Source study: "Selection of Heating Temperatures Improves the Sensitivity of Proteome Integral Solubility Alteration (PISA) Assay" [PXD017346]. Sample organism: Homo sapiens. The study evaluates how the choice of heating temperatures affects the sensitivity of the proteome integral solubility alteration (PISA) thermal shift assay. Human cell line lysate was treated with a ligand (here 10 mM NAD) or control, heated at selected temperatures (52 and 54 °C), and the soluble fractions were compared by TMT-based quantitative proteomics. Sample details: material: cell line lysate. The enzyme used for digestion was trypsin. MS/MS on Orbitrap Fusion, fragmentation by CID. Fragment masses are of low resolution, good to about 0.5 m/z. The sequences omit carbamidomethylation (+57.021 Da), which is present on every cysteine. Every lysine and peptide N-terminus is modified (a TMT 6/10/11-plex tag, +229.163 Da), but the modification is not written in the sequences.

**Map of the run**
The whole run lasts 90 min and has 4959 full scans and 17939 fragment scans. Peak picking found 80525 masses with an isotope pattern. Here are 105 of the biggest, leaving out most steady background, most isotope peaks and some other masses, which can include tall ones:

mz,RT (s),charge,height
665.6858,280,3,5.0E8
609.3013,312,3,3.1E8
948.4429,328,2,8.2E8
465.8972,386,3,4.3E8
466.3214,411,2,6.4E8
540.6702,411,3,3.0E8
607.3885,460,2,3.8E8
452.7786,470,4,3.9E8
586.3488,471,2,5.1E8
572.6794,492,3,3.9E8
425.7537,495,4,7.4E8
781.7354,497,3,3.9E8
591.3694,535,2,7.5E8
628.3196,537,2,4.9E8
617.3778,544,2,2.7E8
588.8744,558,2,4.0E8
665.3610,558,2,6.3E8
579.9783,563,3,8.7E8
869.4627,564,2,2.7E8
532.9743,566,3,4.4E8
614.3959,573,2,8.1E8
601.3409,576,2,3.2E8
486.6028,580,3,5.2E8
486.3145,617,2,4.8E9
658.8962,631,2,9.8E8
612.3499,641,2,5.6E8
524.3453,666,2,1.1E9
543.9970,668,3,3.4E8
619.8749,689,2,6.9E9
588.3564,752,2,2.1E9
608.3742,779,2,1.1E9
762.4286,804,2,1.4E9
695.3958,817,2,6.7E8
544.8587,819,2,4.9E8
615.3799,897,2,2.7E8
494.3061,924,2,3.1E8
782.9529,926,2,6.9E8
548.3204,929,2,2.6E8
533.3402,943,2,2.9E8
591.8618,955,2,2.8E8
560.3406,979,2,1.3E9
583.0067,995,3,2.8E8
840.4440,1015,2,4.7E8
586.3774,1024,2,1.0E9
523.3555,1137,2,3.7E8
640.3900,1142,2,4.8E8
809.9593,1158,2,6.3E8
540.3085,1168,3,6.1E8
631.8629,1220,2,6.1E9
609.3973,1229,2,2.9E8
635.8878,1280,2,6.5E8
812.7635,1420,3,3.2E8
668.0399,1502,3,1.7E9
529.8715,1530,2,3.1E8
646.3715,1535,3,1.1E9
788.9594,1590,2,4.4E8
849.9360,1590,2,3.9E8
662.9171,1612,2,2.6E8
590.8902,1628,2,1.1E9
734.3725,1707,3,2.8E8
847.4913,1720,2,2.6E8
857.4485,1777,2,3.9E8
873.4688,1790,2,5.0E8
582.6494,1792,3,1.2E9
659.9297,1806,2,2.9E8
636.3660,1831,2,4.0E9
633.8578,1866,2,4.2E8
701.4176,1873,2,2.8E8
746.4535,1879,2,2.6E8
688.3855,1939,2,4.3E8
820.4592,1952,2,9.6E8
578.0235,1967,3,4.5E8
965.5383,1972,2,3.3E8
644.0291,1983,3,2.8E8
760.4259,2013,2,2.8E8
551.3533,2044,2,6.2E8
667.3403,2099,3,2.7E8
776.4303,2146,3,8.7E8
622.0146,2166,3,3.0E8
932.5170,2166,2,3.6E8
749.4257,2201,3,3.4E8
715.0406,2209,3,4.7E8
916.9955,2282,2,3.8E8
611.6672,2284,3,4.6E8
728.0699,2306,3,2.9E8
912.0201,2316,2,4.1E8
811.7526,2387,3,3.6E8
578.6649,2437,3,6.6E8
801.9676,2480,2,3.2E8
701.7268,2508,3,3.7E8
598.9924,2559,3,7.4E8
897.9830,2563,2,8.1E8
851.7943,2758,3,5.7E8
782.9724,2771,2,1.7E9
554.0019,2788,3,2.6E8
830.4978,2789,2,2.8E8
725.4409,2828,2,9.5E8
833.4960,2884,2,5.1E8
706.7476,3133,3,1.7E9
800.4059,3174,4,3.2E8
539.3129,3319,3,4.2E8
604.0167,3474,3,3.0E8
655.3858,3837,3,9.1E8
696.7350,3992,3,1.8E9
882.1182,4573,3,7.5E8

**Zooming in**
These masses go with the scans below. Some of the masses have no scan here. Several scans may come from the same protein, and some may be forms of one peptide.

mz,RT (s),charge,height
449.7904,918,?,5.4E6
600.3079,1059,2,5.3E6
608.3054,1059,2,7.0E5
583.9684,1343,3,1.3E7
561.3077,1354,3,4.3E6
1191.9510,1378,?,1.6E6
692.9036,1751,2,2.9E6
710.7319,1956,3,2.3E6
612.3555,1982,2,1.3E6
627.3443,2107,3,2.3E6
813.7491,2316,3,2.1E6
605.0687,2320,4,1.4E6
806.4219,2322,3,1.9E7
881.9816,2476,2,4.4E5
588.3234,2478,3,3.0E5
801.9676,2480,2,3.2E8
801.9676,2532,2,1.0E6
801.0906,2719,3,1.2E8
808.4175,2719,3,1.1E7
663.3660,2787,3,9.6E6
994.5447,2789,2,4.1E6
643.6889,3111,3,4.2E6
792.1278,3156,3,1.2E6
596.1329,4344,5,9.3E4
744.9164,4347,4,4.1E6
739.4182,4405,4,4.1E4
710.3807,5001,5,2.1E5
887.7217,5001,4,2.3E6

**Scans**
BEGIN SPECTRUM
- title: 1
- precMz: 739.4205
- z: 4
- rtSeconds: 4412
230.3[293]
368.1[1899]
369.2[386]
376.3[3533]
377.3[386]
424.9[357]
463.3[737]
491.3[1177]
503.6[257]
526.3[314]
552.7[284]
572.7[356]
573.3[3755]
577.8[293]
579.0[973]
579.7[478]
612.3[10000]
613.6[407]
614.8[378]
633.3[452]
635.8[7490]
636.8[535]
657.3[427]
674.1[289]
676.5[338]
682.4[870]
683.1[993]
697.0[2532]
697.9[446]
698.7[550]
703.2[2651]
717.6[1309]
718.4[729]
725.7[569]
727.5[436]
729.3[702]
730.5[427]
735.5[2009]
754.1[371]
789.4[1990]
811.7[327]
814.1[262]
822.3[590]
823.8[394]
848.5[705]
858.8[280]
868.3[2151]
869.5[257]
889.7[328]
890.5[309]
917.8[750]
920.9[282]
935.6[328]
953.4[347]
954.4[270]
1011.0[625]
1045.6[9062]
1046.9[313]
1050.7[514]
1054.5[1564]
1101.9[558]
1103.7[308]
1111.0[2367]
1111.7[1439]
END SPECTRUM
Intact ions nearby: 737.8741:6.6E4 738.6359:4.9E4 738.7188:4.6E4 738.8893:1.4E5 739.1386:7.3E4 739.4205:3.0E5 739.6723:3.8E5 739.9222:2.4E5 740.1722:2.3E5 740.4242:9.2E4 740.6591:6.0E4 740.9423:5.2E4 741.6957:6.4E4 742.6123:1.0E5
Rank 1: RIEPLSPELVAAASAVADSLPFDK
Estimated probability: 99%
Protein: Small ribosomal subunit protein mS31 (MRPS31, Q92665)
Marked peaks: 376.3 y1 | 491.3 y2 | 735.5 y4 | 368.1 y4++ | 848.5 y5 | 935.6 y6 | 682.4 b10++ | 789.4 b13++ | 868.3 b15++ | 1054.5 b19++ | 1111.0 b20++ | 377.3 y1 iso1

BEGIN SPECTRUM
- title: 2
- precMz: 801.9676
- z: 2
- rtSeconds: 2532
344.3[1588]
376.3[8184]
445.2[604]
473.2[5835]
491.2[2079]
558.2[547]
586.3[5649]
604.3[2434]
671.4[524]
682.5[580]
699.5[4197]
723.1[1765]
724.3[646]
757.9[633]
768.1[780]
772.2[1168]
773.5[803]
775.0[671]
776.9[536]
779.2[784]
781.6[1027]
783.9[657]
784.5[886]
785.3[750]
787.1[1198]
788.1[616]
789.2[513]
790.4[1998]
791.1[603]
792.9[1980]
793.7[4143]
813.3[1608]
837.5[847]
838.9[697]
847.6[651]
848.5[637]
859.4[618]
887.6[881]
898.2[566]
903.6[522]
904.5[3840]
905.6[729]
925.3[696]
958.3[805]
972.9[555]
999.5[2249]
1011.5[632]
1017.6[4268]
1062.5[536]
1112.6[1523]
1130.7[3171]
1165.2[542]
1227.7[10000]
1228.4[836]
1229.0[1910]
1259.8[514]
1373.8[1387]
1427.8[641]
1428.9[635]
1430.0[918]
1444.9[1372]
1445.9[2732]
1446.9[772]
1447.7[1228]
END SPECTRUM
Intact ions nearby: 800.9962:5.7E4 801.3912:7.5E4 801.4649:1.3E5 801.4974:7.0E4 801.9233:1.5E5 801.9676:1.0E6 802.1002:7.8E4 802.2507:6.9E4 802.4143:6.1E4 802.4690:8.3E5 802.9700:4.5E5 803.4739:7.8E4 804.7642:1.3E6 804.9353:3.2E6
Rank 1: NEIINWLDK
Estimated probability: 99%
Protein: Heat shock cognate 71 kDa protein (HSPA8, P11142)
Marked peaks: 376.3 y1 | 491.2 y2 | 604.3 y3 | 790.4 y4 | 904.5 y5 | 1017.6 y6 | 1130.7 y7 | 1259.8 y8 | 344.3 b1 | 473.2 b2 | 586.3 b3 | 699.5 b4 | 813.3 b5 | 999.5 b6 | 1112.6 b7 | 1227.7 b8 | 773.5 y4-NH3 | 887.6 y5-NH3 | 682.5 b4-NH3 | 445.2 a2 | 671.4 a4 | 792.9 parent-H2O++ | 905.6 y5 iso1

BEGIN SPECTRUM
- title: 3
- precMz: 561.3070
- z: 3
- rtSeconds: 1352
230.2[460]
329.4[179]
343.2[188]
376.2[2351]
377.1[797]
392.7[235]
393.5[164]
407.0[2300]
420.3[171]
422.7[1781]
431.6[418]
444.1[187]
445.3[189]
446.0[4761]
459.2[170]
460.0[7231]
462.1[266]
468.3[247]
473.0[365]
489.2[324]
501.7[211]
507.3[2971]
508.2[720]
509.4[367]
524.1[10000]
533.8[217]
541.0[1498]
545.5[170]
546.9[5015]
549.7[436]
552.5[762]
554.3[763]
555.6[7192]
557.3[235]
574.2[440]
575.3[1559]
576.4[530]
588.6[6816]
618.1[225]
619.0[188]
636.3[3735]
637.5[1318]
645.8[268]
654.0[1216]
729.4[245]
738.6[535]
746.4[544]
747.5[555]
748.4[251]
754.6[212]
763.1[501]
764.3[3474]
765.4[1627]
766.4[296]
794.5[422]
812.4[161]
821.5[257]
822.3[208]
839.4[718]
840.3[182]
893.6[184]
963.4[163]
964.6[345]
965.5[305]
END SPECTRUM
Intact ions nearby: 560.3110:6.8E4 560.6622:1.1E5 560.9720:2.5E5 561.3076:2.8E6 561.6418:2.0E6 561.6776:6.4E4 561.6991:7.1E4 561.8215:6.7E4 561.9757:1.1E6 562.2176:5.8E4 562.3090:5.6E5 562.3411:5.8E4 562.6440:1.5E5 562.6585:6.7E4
Rank 1: no confident match

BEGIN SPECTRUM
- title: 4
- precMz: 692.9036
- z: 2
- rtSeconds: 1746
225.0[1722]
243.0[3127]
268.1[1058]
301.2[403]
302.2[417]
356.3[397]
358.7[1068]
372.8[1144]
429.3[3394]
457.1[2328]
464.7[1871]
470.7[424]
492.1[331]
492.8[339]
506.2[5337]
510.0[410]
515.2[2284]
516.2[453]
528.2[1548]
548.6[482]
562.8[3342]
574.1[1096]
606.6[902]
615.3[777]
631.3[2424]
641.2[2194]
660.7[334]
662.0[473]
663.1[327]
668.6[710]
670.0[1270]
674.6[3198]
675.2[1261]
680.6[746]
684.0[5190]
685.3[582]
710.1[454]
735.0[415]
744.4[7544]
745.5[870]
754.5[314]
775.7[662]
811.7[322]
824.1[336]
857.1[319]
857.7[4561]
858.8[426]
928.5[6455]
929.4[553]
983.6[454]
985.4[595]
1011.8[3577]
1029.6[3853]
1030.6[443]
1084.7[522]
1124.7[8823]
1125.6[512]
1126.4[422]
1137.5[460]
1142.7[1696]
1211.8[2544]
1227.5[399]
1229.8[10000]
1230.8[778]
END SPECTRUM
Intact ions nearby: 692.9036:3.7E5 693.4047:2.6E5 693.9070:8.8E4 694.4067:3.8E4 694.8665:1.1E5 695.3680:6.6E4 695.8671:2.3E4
Rank 1: ATTAGILATLSH
Estimated probability: 99%
Protein: Ceramide transfer protein (CERT1, Q9Y5P4)
Marked peaks: 243.0 y2 | 356.3 y3 | 457.1 y4 | 528.2 y5 | 641.2 y6 | 754.5 y7 | 983.6 y10 | 1084.7 y11 | 301.2 b1 | 574.1 b4 | 631.3 b5 | 744.4 b6 | 857.7 b7 | 928.5 b8 | 1029.6 b9 | 1142.7 b10 | 1229.8 b11 | 225.0 y2-H2O | 1124.7 b10-H2O | 1211.8 b11-H2O | 684.0 parent-H2O++ | 745.5 b6 iso1 | 858.8 b7 iso1 | 929.4 b8 iso1 | 1030.6 b9 iso1 | 1125.6 b10-H2O iso1 | 1230.8 b11 iso1

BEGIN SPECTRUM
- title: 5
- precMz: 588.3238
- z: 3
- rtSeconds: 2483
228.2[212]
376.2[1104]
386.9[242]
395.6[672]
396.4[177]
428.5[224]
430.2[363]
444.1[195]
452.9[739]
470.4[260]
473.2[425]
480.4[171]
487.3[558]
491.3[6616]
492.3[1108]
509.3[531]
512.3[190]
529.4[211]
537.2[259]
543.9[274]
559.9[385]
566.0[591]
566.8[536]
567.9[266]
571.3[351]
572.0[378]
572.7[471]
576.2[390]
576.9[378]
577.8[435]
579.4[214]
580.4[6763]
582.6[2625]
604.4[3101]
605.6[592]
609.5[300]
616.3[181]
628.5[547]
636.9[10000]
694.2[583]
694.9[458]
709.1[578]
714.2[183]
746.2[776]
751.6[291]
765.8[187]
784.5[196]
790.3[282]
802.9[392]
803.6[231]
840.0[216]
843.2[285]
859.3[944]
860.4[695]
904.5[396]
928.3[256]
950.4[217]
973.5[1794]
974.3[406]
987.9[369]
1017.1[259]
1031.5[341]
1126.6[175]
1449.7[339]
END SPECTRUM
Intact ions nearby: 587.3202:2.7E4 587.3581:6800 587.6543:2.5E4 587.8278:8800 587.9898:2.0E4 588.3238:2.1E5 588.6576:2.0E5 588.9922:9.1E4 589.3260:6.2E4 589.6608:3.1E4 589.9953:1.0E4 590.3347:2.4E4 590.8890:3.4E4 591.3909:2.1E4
Compared with scan 2, this peptide measures about 160.03 Da heavier. Recurring here: scan 2's y1, y2, y3 and y5. Shifted by that mass: scan 2's b3 to 746.2 (b4 here), b4 to 859.3 (b5 here), b5 to 973.5 (b6 here).
Rank 1: CNEIINWLDK
Estimated probability: 99%
Protein: Heat shock cognate 71 kDa protein (HSPA8, P11142)
Marked peaks: 376.2 y1 | 491.3 y2 | 604.4 y3 | 904.5 y5 | 452.9 y5++ | 509.3 y6++ | 566.0 y7++ | 746.2 b4 | 859.3 b5 | 430.2 b5++ | 973.5 b6 | 580.4 b7++ | 636.9 b8++ | 694.2 b9++ | 473.2 y2-H2O | 571.3 b7-H2O++ | 582.6 parent-H2O+++ | 492.3 y2 iso1 | 605.6 y3 iso1

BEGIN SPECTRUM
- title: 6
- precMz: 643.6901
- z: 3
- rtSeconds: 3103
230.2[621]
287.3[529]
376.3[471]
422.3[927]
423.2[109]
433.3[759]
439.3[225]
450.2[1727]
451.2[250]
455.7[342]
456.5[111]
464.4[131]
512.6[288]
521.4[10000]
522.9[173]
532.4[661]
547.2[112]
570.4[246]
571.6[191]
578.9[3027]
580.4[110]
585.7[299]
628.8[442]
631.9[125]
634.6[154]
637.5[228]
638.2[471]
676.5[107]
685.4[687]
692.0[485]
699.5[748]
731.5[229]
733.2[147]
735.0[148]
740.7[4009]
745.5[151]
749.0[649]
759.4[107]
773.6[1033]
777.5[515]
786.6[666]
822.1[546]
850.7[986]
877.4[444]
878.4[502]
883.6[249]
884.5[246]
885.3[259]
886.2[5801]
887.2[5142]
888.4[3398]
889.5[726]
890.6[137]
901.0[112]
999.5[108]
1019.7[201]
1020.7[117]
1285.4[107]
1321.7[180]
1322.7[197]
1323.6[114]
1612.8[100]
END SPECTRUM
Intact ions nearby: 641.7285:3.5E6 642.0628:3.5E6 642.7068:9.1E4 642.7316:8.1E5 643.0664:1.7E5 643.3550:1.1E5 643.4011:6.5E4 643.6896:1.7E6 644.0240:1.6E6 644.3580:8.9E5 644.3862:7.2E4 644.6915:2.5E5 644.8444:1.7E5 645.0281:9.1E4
Rank 1: unknown

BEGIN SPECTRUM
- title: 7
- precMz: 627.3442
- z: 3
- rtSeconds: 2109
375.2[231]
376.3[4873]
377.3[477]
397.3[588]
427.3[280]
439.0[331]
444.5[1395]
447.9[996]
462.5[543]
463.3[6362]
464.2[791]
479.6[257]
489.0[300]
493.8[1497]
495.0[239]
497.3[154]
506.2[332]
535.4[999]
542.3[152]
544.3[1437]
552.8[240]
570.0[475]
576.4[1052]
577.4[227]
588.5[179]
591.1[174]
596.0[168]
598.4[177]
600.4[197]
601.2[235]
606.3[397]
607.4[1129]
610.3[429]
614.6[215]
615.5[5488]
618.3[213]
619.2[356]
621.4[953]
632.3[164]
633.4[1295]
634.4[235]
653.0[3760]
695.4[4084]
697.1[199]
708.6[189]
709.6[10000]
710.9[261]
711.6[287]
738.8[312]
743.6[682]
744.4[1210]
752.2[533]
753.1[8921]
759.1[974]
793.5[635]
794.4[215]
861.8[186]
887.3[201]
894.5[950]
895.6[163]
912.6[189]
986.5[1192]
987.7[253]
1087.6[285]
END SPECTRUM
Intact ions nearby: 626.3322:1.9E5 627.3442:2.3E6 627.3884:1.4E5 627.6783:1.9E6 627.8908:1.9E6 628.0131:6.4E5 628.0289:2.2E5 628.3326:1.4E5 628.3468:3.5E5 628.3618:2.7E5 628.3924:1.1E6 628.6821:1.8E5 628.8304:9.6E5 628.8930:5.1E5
Rank 1: HFMELVTCGLSK
Estimated probability: 99%
Protein: Small ribosomal subunit protein mS31 (MRPS31, Q92665)
Marked peaks: 376.3 y1 | 463.3 y2 | 576.4 y3 | 633.4 y4 | 793.5 y5 | 397.3 y5++ | 894.5 y6 | 447.9 y6++ | 618.3 y9++ | 444.5 b5++ | 986.5 b6 | 493.8 b6++ | 1087.6 b7 | 544.3 b7++ | 653.0 b9++ | 709.6 b10++ | 753.1 b11++ | 535.4 b7-H2O++ | 615.5 b8-H2O++ | 621.4 parent-H2O+++ | 377.3 y1 iso1 | 464.2 y2 iso1 | 577.4 y3 iso1 | 634.4 y4 iso1 | 794.4 y5 iso1 | 895.6 y6 iso1 | 987.7 b6 iso1

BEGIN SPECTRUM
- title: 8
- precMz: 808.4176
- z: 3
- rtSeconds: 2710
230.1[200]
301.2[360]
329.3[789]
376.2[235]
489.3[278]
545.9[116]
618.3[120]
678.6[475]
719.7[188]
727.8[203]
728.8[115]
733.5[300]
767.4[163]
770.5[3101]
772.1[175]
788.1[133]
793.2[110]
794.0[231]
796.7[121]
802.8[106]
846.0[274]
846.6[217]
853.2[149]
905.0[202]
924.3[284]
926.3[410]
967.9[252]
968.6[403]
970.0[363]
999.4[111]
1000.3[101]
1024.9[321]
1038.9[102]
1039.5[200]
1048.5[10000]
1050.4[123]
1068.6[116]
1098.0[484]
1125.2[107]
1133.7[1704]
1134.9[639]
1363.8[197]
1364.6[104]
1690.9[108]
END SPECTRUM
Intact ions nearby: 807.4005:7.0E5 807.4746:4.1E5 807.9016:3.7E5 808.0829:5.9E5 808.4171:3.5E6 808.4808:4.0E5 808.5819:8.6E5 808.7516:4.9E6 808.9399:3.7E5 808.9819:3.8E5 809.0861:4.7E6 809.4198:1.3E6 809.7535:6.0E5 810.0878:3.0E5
Rank 1: VPFCPMVGSEVYSTEIK, carrying a sodium ion in place of a proton (+21.982 Da) at an undetermined site
Estimated probability: 90%
Protein: RuvB-like 1 (RUVBL1, Q9Y265)
Marked peaks: 376.2 y1 | 489.3 y2 | 1363.8 y10 | 1690.9 y13 | 846.0 y13++ | 926.3 y14++ | 1048.5 y16++ | 329.3 b1 | 733.5 b4 | 678.6 b10++ | 727.8 b11++ | 967.9 b15++ | 1024.9 b16++ | 301.2 a1 | 1364.6 y10 iso1

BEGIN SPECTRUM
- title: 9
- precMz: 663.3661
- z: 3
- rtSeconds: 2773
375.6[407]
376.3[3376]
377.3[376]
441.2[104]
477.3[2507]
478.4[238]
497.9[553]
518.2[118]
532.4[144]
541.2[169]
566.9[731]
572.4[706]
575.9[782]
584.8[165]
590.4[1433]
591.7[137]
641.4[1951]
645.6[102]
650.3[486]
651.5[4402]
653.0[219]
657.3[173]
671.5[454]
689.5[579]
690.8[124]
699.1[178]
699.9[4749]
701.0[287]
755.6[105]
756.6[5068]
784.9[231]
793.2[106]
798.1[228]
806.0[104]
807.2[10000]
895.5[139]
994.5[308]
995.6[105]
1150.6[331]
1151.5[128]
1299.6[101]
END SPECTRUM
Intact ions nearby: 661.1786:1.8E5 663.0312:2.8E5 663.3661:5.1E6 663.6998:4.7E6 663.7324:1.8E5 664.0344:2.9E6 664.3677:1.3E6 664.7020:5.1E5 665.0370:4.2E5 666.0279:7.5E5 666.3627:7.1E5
Rank 1: FYPEEVSSMVLTK
Estimated probability: 99%
Protein: Heat shock cognate 71 kDa protein (HSPA8, P11142)
Marked peaks: 376.3 y1 | 477.3 y2 | 590.4 y3 | 689.5 y4 | 377.3 b1 | 895.5 b5 | 1299.6 b9 | 650.3 b9++ | 699.9 b10++ | 756.6 b11++ | 807.2 b12++ | 572.4 y3-H2O | 671.5 y4-H2O | 1150.6 b8-H2O | 575.9 b8-H2O++ | 641.4 b9-H2O++ | 478.4 y2 iso1 | 1151.5 b8-H2O iso1

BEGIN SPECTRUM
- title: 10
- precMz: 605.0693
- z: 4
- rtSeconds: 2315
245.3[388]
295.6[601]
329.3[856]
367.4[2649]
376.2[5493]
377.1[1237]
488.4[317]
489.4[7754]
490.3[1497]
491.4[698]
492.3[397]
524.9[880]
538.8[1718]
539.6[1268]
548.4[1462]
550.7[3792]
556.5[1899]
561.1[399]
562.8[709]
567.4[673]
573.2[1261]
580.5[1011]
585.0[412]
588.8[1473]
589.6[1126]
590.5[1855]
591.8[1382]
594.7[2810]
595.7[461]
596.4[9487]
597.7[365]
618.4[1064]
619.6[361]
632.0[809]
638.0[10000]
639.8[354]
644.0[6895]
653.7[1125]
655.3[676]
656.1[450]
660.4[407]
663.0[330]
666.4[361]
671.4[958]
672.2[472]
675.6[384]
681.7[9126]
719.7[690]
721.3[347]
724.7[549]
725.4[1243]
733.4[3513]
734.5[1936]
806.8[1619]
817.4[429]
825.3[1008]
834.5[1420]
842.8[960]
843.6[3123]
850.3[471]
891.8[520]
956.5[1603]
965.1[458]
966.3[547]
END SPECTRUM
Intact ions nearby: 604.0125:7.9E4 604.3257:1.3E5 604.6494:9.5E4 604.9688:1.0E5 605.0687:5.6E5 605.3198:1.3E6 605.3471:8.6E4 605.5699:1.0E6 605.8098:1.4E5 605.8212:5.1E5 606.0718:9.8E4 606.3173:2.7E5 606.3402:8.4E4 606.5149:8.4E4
Compared with scan 8, this peptide measures about 5.98 Da lighter. The peaks in common include scan 8's b1, b4, y1 and y2. Moved by the same mass, divided by the ion's charge: scan 8's b15++ to 965.1, y13++ to 842.8.
Rank 1: VPFCPM(ox)VGSEVYSTEIK
Estimated probability: 99%
Protein: RuvB-like 1 (RUVBL1, Q9Y265)
Marked peaks: 376.2 y1 | 489.4 y2 | 245.3 y2++ | 618.4 y3 | 671.4 y10++ | 842.8 y13++ | 329.3 b1 | 573.2 b3 | 733.4 b4 | 367.4 b4++ | 538.8 b7++ | 567.4 b8++ | 965.1 b15++ | 590.5 y8-H2O++ | 666.4 b10-H2O++ | 377.1 y1 iso1 | 490.3 y2 iso1 | 734.5 b4 iso1

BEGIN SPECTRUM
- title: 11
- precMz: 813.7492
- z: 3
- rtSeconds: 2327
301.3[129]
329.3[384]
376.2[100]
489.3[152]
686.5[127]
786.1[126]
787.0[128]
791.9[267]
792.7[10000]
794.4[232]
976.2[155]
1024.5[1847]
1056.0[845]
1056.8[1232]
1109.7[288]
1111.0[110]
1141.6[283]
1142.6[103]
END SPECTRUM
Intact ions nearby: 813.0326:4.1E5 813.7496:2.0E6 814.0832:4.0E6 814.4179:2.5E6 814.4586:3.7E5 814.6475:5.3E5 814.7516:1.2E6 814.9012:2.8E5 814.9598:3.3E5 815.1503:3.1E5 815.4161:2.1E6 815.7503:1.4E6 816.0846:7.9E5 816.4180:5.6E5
Rank 1: VPFCPM(ox)VGSEVYSTEIK plus a sodium ion in place of a proton (+21.982 Da), site not determined
Estimated probability: 40%
Protein: RuvB-like 1 (RUVBL1, Q9Y265), if the peptide is right
Marked peaks: 489.3 y2 | 1056.0 y16++ | 329.3 b1 | 1024.5 b16-NH3++

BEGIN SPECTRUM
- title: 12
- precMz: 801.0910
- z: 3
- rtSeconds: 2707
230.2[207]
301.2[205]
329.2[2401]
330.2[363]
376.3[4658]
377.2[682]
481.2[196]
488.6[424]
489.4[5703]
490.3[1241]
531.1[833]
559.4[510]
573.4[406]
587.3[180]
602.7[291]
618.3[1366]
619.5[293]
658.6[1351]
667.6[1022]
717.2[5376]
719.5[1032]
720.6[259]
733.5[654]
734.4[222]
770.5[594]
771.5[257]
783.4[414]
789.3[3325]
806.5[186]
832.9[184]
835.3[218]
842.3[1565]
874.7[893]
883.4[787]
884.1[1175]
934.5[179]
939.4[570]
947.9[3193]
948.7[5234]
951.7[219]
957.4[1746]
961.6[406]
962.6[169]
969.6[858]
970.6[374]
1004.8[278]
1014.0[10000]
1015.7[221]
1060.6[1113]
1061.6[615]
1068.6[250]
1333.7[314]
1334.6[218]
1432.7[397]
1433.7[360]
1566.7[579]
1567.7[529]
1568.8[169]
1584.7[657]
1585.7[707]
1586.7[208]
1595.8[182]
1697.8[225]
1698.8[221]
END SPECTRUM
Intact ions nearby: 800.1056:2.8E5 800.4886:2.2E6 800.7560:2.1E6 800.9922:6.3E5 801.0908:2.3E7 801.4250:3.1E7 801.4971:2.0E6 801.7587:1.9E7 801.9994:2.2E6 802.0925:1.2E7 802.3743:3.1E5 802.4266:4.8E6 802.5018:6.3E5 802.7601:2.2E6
Compared with scan 10, this peptide measures about 16.00 Da lighter. Shared peaks include scan 10's b1, b3, b4, y1, y2 and y3. Shifted by that mass, divided by the ion's charge: that scan's b7++ to 531.1, b8++ to 559.4, b15++ to 957.4.
Rank 1: VPFCPMVGSEVYSTEIK
Estimated probability: 99%
Protein: RuvB-like 1 (RUVBL1, Q9Y265)
Marked peaks: 376.3 y1 | 489.4 y2 | 618.3 y3 | 719.5 y4 | 806.5 y5 | 969.6 y6 | 1068.6 y7 | 329.2 b1 | 573.4 b3 | 733.5 b4 | 961.6 b6 | 1060.6 b7 | 531.1 b7++ | 559.4 b8++ | 602.7 b9++ | 1333.7 b10 | 667.6 b10++ | 1432.7 b11 | 717.2 b11++ | 1595.8 b12 | 842.3 b13++ | 957.4 b15++ | 658.6 b10-H2O++ | 789.3 b12-H2O++ | 883.4 b14-H2O++ | 947.9 b15-H2O++ | 301.2 a1 | 377.2 y1 iso1 | 490.3 y2 iso1 | 619.5 y3 iso1 | 720.6 y4 iso1 | 734.4 b4 iso1 | 962.6 b6 iso1 | 970.6 y6 iso1 | 1061.6 b7 iso1 | 1334.6 b10 iso1 | 1433.7 b11 iso1

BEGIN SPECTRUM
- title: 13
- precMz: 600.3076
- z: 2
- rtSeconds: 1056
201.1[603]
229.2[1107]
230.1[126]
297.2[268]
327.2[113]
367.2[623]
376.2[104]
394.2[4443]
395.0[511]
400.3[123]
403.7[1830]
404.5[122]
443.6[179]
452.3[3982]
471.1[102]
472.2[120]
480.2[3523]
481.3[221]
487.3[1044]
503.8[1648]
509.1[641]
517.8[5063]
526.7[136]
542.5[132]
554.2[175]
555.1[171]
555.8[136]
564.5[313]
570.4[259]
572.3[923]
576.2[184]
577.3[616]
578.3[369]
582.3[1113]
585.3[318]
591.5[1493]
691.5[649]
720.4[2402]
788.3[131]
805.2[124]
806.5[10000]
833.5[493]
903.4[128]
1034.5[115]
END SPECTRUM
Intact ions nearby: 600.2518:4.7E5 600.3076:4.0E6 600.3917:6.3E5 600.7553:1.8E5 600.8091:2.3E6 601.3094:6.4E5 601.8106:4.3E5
Rank 1: HLPNDPMF
Estimated probability: 99%
Protein: Citrate synthase, mitochondrial (CS, O75390)
Marked peaks: 297.2 y2 | 394.2 y3 | 509.1 y4 | 720.4 y6 | 833.5 y7 | 367.2 b1 | 480.2 b2 | 577.3 b3 | 691.5 b4 | 806.5 b5 | 403.7 b5++ | 517.8 b7++ | 452.3 a2 | 591.5 parent-H2O++ | 395.0 y3 iso1 | 481.3 b2 iso1

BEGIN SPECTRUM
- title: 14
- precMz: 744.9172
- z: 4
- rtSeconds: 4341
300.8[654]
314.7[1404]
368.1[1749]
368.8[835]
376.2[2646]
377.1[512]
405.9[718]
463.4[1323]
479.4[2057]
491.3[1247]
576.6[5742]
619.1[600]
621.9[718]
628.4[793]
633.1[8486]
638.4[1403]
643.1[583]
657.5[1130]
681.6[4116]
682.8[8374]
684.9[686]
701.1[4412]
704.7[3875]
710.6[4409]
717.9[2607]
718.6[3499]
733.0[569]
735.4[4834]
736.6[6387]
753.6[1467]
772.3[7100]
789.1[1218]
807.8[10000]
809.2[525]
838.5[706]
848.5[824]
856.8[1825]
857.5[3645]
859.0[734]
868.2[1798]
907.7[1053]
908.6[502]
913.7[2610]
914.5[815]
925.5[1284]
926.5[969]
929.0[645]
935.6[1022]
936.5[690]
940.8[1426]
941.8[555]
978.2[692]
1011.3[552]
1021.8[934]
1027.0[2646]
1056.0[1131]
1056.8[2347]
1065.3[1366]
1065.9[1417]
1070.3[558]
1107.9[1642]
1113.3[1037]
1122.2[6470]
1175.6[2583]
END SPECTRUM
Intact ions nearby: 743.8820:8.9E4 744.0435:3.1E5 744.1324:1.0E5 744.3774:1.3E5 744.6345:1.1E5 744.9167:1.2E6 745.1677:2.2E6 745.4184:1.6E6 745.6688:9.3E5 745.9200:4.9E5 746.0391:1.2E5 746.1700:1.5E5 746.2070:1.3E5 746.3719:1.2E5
Compared with scan 1, this peptide measures about 21.99 Da heavier. Recurring here: scan 1's b13++, b15++, y1, y2, y4, y4++, y5 and y6. Moved by the same mass, divided by the ion's charge: scan 1's b19++ to 1065.3.
Rank 1: RIEPLSPELVAAASAVADSLPFDK, carrying a sodium ion in place of a proton (+21.982 Da) at an undetermined site
Estimated probability: 90%
Protein: Small ribosomal subunit protein mS31 (MRPS31, Q92665)
Marked peaks: 376.2 y1 | 491.3 y2 | 638.4 y3 | 735.4 y4 | 368.1 y4++ | 848.5 y5 | 935.6 y6 | 621.9 y9++ | 657.5 y10++ | 701.1 y11++ | 736.6 y12++ | 772.3 y13++ | 807.8 y14++ | 856.8 y15++ | 913.7 y16++ | 978.2 y17++ | 1027.0 y18++ | 1070.3 y19++ | 628.4 b3 | 314.7 b3++ | 838.5 b5 | 925.5 b6 | 463.4 b6++ | 576.6 b8++ | 633.1 b9++ | 682.8 b10++ | 717.9 b11++ | 753.6 b12++ | 789.1 b13++ | 868.2 b15++ | 1021.8 b18++ | 1065.3 b19++ | 907.7 b6-H2O | 859.0 b15-H2O++ | 377.1 y1 iso1 | 926.5 b6 iso1 | 936.5 y6 iso1

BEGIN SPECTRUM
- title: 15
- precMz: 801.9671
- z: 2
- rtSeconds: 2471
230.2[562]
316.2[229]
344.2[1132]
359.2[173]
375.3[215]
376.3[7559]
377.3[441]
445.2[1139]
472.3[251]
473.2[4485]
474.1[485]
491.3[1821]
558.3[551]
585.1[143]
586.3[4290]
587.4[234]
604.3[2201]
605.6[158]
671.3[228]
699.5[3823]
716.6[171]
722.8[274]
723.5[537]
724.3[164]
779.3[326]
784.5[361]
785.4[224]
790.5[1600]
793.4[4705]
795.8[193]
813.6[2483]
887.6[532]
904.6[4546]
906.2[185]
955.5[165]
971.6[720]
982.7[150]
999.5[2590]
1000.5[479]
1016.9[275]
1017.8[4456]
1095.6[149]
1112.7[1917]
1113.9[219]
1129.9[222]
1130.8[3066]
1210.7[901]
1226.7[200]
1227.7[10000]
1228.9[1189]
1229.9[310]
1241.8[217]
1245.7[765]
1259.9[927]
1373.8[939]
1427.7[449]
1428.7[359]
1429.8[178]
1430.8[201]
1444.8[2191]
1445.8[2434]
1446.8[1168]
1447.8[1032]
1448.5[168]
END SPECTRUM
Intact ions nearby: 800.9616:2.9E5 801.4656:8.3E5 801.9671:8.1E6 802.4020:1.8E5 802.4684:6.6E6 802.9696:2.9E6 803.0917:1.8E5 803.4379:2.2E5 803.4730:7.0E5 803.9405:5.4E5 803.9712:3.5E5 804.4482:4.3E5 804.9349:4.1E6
The same precursor as scan 2. Shared peaks include that scan's y1, y2, y3, y4, y5, y6, y7 and y8.
Rank 1: NEIINWLDK
Estimated probability: 99%
Protein: Heat shock cognate 71 kDa protein (HSPA8, P11142)
Marked peaks: 376.3 y1 | 491.3 y2 | 604.3 y3 | 790.5 y4 | 904.6 y5 | 1017.8 y6 | 1130.8 y7 | 1259.9 y8 | 344.2 b1 | 473.2 b2 | 586.3 b3 | 699.5 b4 | 813.6 b5 | 999.5 b6 | 1112.7 b7 | 1227.7 b8 | 887.6 y5-NH3 | 1241.8 y8-H2O | 1210.7 b8-NH3 | 316.2 a1 | 445.2 a2 | 558.3 a3 | 971.6 a6 | 793.4 parent-H2O++ | 377.3 y1 iso1 | 474.1 b2 iso1 | 1113.9 b7 iso1 | 1228.9 b8 iso1

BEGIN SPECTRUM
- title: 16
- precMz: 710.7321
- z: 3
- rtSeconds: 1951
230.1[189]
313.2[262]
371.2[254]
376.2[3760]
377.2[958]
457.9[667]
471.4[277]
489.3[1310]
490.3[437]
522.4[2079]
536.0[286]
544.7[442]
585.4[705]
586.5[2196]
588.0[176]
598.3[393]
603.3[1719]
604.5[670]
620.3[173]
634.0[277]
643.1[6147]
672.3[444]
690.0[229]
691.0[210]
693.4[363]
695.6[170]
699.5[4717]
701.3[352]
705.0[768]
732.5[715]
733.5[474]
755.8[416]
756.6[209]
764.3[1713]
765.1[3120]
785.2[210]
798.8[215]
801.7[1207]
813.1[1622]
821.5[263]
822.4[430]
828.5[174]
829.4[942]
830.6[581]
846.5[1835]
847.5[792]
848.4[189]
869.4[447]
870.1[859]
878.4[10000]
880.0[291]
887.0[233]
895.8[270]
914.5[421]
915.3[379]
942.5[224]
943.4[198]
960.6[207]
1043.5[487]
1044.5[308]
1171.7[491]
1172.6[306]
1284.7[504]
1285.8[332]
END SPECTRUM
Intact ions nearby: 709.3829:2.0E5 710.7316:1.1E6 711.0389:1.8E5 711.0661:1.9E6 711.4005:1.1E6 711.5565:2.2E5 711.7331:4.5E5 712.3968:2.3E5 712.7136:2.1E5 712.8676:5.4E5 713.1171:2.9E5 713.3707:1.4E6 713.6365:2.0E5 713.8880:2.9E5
Rank 1: QNLSELEQLNENLK
Estimated probability: 99%
Protein: Thyroid receptor-interacting protein 11 (TRIP11, Q15643)
Marked peaks: 376.2 y1 | 489.3 y2 | 603.3 y3 | 732.5 y4 | 846.5 y5 | 887.0 y13++ | 672.3 b4 | 914.5 b6 | 1043.5 b7 | 522.4 b7++ | 1171.7 b8 | 586.5 b8++ | 1284.7 b9 | 643.1 b9++ | 699.5 b10++ | 878.4 b13++ | 829.4 y5-NH3 | 942.5 y6-NH3 | 634.0 b9-H2O++ | 764.3 b11++ or y11-H2O++ | 377.2 y1 iso1 | 490.3 y2 iso1 | 604.5 y3 iso1 | 830.6 y5-NH3 iso1 | 847.5 y5 iso1 | 1044.5 b7 iso1 | 1172.6 b8 iso1 | 1285.8 b9 iso1

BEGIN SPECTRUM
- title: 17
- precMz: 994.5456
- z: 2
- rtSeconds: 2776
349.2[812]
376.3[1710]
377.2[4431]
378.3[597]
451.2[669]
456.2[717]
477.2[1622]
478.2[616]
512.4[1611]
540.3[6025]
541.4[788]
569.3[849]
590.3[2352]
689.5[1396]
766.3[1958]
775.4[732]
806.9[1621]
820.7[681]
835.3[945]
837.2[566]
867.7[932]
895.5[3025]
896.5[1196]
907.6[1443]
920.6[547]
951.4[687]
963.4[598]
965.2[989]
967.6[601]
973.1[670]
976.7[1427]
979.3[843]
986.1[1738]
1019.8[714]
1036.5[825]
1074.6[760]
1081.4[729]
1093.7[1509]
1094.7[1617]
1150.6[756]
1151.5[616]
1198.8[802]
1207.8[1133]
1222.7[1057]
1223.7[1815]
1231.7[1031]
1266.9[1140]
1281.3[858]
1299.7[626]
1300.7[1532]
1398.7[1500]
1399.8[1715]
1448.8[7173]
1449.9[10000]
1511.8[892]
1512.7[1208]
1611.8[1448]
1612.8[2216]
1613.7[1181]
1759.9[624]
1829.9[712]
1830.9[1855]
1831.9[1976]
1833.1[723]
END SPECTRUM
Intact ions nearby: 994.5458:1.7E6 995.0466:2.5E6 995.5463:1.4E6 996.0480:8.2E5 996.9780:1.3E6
Same neutral mass as scan 9, in a different charge state and at about the same time. The peaks in common include that scan's b1, b5, b9, y1, y3 and y4.
Rank 1: FYPEEVSSMVLTK
Estimated probability: 99%
Protein: Heat shock cognate 71 kDa protein (HSPA8, P11142)
Marked peaks: 376.3 y1 | 590.3 y3 | 689.5 y4 | 820.7 y5 | 907.6 y6 | 1093.7 y8 | 1222.7 y9 | 1448.8 y11 | 1611.8 y12 | 377.2 b1 | 540.3 b2 | 766.3 b4 | 895.5 b5 | 1081.4 b7 | 1299.7 b9 | 1398.7 b10 | 1511.8 b11 | 1612.8 b12 | 1150.6 b8-H2O | 349.2 a1 | 512.4 a2 | 378.3 b1 iso1 | 541.4 b2 iso1 | 896.5 b5 iso1 | 1151.5 b8-H2O iso1 | 1613.7 b12 iso1

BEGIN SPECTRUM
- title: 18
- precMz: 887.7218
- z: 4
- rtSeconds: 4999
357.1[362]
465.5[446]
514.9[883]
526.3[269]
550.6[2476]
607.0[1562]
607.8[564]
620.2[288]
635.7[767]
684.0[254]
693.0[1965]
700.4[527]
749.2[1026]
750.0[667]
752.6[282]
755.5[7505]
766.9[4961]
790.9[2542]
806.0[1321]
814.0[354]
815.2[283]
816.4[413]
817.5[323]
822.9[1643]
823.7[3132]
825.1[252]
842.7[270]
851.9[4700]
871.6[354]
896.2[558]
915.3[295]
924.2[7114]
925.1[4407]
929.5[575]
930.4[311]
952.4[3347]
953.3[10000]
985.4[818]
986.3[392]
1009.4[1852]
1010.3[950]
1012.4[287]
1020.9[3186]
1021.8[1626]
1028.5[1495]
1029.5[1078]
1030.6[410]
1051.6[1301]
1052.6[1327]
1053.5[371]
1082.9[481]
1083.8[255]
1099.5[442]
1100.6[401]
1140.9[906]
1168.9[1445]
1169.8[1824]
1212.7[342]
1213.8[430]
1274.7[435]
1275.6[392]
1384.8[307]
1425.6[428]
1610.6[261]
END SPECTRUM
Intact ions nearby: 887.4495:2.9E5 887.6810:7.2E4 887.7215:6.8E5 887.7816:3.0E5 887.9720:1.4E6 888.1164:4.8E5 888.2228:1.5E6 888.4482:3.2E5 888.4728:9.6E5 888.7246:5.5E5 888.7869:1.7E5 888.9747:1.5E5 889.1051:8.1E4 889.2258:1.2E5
Rank 1: MTGTPVLVALGDFLGGPLAPHPYQGEPPSMLR
Estimated probability: 90%
Protein: Kelch-like protein 42 (KLHL42, Q9P2K6)
Marked peaks: 700.4 y6 | 1274.7 y11 | 924.2 y17++ | 952.4 y18++ | 1009.4 y19++ | 1082.9 y20++ | 1168.9 y22++ | 620.2 b4 | 816.4 b6 | 929.5 b7 | 1028.5 b8 | 514.9 b8++ | 1099.5 b9 | 550.6 b9++ | 1212.7 b10 | 607.0 b10++ | 1384.8 b12 | 693.0 b12++ | 822.9 b14++ | 985.4 b18++ | 1020.9 b19++ | 930.4 b7 iso1 | 1029.5 b8 iso1 | 1275.6 y11 iso1

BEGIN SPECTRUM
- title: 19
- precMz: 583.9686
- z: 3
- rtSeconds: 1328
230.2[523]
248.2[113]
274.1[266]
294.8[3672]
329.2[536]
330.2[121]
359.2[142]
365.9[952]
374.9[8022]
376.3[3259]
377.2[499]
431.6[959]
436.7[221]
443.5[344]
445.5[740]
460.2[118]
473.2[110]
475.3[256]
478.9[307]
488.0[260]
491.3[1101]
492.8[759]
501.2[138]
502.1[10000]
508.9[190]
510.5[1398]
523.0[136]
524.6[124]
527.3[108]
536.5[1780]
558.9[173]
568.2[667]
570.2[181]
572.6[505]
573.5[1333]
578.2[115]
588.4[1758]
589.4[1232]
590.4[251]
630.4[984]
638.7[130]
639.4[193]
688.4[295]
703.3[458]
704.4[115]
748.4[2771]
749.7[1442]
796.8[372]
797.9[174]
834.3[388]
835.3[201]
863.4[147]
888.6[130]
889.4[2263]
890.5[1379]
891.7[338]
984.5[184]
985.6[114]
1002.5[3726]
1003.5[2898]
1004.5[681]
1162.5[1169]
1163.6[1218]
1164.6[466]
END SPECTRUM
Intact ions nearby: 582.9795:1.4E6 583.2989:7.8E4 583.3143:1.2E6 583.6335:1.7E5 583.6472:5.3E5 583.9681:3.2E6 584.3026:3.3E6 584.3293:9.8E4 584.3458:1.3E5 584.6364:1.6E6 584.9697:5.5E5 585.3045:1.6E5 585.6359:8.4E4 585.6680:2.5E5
Rank 1: VSDGDWICPDK
Estimated probability: 99%
Protein: Zinc finger Ran-binding domain-containing protein 2 (ZRANB2, O95218)
Marked peaks: 376.3 y1 | 491.3 y2 | 748.4 y4 | 374.9 y4++ | 431.6 y5++ | 329.2 b1 | 703.3 b5 | 889.4 b6 | 445.5 b6++ | 1002.5 b7 | 502.1 b7++ | 630.4 b9++ | 492.8 b7-H2O++ | 294.8 y3++ or b4++ | 588.4 y3 or b4 | 1162.5 b8 or y7 | 377.2 y1 iso1 | 704.4 b5 iso1 | 890.5 b6 iso1 | 1003.5 b7 iso1

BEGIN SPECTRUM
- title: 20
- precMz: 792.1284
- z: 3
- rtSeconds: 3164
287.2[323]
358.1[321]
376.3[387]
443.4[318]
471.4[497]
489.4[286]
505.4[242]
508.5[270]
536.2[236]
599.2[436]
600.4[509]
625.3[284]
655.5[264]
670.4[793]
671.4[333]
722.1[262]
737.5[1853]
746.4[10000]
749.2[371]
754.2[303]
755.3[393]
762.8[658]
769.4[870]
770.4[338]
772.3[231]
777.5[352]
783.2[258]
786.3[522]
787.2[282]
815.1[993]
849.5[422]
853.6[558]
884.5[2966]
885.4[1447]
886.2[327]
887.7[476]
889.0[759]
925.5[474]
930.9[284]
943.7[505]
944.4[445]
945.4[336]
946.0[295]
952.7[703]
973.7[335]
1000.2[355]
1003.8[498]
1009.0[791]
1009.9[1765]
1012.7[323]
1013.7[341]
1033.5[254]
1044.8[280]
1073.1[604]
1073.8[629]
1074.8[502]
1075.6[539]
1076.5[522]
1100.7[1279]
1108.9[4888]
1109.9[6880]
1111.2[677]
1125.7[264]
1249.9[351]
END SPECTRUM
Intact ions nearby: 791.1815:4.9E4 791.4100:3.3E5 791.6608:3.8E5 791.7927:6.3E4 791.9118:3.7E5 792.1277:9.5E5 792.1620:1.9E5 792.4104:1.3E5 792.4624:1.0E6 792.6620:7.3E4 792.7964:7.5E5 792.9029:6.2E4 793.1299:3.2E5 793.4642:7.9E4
Rank 1: GALQAVDQLSLFRPLCK
Estimated probability: 99%
Protein: 2-hydroxyacyl-CoA lyase 2 (ILVBL, A1L0T0)
Marked peaks: 376.3 y1 | 536.2 y2 | 746.4 y4 | 625.3 y8++ | 952.7 y14++ | 1009.0 y15++ | 1044.8 y16++ | 287.2 b1 | 358.1 b2 | 471.4 b3 | 599.2 b4 | 670.4 b5 | 769.4 b6 | 884.5 b7 | 1012.7 b8 | 1125.7 b9 | 815.1 b13++ | 671.4 b5 iso1 | 770.4 b6 iso1 | 885.4 b7 iso1

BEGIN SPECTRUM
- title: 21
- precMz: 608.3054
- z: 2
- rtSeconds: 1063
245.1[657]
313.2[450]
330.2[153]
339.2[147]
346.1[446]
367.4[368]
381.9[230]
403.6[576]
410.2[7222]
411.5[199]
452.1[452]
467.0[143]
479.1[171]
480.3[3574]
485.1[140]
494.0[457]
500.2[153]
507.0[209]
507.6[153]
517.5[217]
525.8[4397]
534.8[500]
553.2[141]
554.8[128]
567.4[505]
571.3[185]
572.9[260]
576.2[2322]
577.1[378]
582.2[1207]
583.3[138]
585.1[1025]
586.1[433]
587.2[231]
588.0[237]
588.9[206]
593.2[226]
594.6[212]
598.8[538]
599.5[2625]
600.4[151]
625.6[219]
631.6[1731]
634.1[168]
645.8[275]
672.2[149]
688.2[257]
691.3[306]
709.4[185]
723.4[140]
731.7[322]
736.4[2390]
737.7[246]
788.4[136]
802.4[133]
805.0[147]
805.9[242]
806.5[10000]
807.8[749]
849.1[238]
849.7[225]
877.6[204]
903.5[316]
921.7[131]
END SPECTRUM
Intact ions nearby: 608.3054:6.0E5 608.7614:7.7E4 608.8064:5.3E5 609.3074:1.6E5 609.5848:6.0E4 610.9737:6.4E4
Against scan 13, this peptide measures about 16.00 Da heavier. Recurring here: that scan's b1, b2 and b5. Moved by the same mass, divided by the ion's charge: scan 13's b7++ to 525.8, y2 to 313.2, y3 to 410.2, y6 to 736.4.
Rank 1: HLPNDPM(ox)F
Estimated probability: 99%
Protein: Citrate synthase, mitochondrial (CS, O75390)
Marked peaks: 313.2 y2 | 410.2 y3 | 736.4 y6 | 367.4 b1 | 480.3 b2 | 806.5 b5 | 903.5 b6 | 525.8 b7++ | 599.5 parent-H2O++

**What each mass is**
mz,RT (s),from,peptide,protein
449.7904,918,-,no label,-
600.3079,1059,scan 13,HLPNDPMF,CS
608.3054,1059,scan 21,HLPNDPM(ox)F,CS
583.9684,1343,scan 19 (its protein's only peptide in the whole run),VSDGDWICPDK,ZRANB2 (rests on one peptide)
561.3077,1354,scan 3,no label,-
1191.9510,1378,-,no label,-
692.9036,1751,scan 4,ATTAGILATLSH,CERT1
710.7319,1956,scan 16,QNLSELEQLNENLK,TRIP11
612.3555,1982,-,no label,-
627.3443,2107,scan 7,HFMELVTCGLSK,MRPS31
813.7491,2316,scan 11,"VPFCPM(ox)VGSEVYSTEIK and a sodium ion in place of a proton (+21.982 Da), position not fixed by the fragments (only a guess)","RUVBL1, if the peptide is right"
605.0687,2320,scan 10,VPFCPM(ox)VGSEVYSTEIK,RUVBL1
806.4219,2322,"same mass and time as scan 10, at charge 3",VPFCPM(ox)VGSEVYSTEIK,RUVBL1
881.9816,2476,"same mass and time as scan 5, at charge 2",CNEIINWLDK,HSPA8
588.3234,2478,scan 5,CNEIINWLDK,HSPA8
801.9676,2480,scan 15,NEIINWLDK,HSPA8
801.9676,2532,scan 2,NEIINWLDK,HSPA8
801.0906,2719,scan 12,VPFCPMVGSEVYSTEIK,RUVBL1
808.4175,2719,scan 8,VPFCPMVGSEVYSTEIK + a sodium ion in place of a proton (+21.982 Da) (site open),RUVBL1
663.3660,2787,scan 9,FYPEEVSSMVLTK,HSPA8
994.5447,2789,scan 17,FYPEEVSSMVLTK,HSPA8
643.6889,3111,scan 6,no label,-
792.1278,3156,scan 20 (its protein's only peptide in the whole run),GALQAVDQLSLFRPLCK,ILVBL (rests on one peptide)
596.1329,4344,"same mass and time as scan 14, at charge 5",RIEPLSPELVAAASAVADSLPFDK with a sodium ion in place of a proton (+21.982 Da); the site is not settled,MRPS31
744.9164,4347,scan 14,RIEPLSPELVAAASAVADSLPFDK with a sodium ion in place of a proton (+21.982 Da); the site is not settled,MRPS31
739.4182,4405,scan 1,RIEPLSPELVAAASAVADSLPFDK,MRPS31
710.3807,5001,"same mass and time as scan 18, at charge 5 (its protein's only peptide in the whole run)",MTGTPVLVALGDFLGGPLAPHPYQGEPPSMLR,KLHL42 (rests on one peptide)
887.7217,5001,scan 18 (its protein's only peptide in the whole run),MTGTPVLVALGDFLGGPLAPHPYQGEPPSMLR,KLHL42 (rests on one peptide)

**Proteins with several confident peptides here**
- Scans 1, 7 and 14: 2 peptides of Small ribosomal subunit protein mS31 (MRPS31, Q92665). These scans cover residues 147-170 and 349-360 of its 395 residues.
- Scans 2, 5, 9, 15 and 17: 3 peptides of Heat shock cognate 71 kDa protein (HSPA8, P11142). These scans cover residues 114-126 and 574-583 of its 646 residues.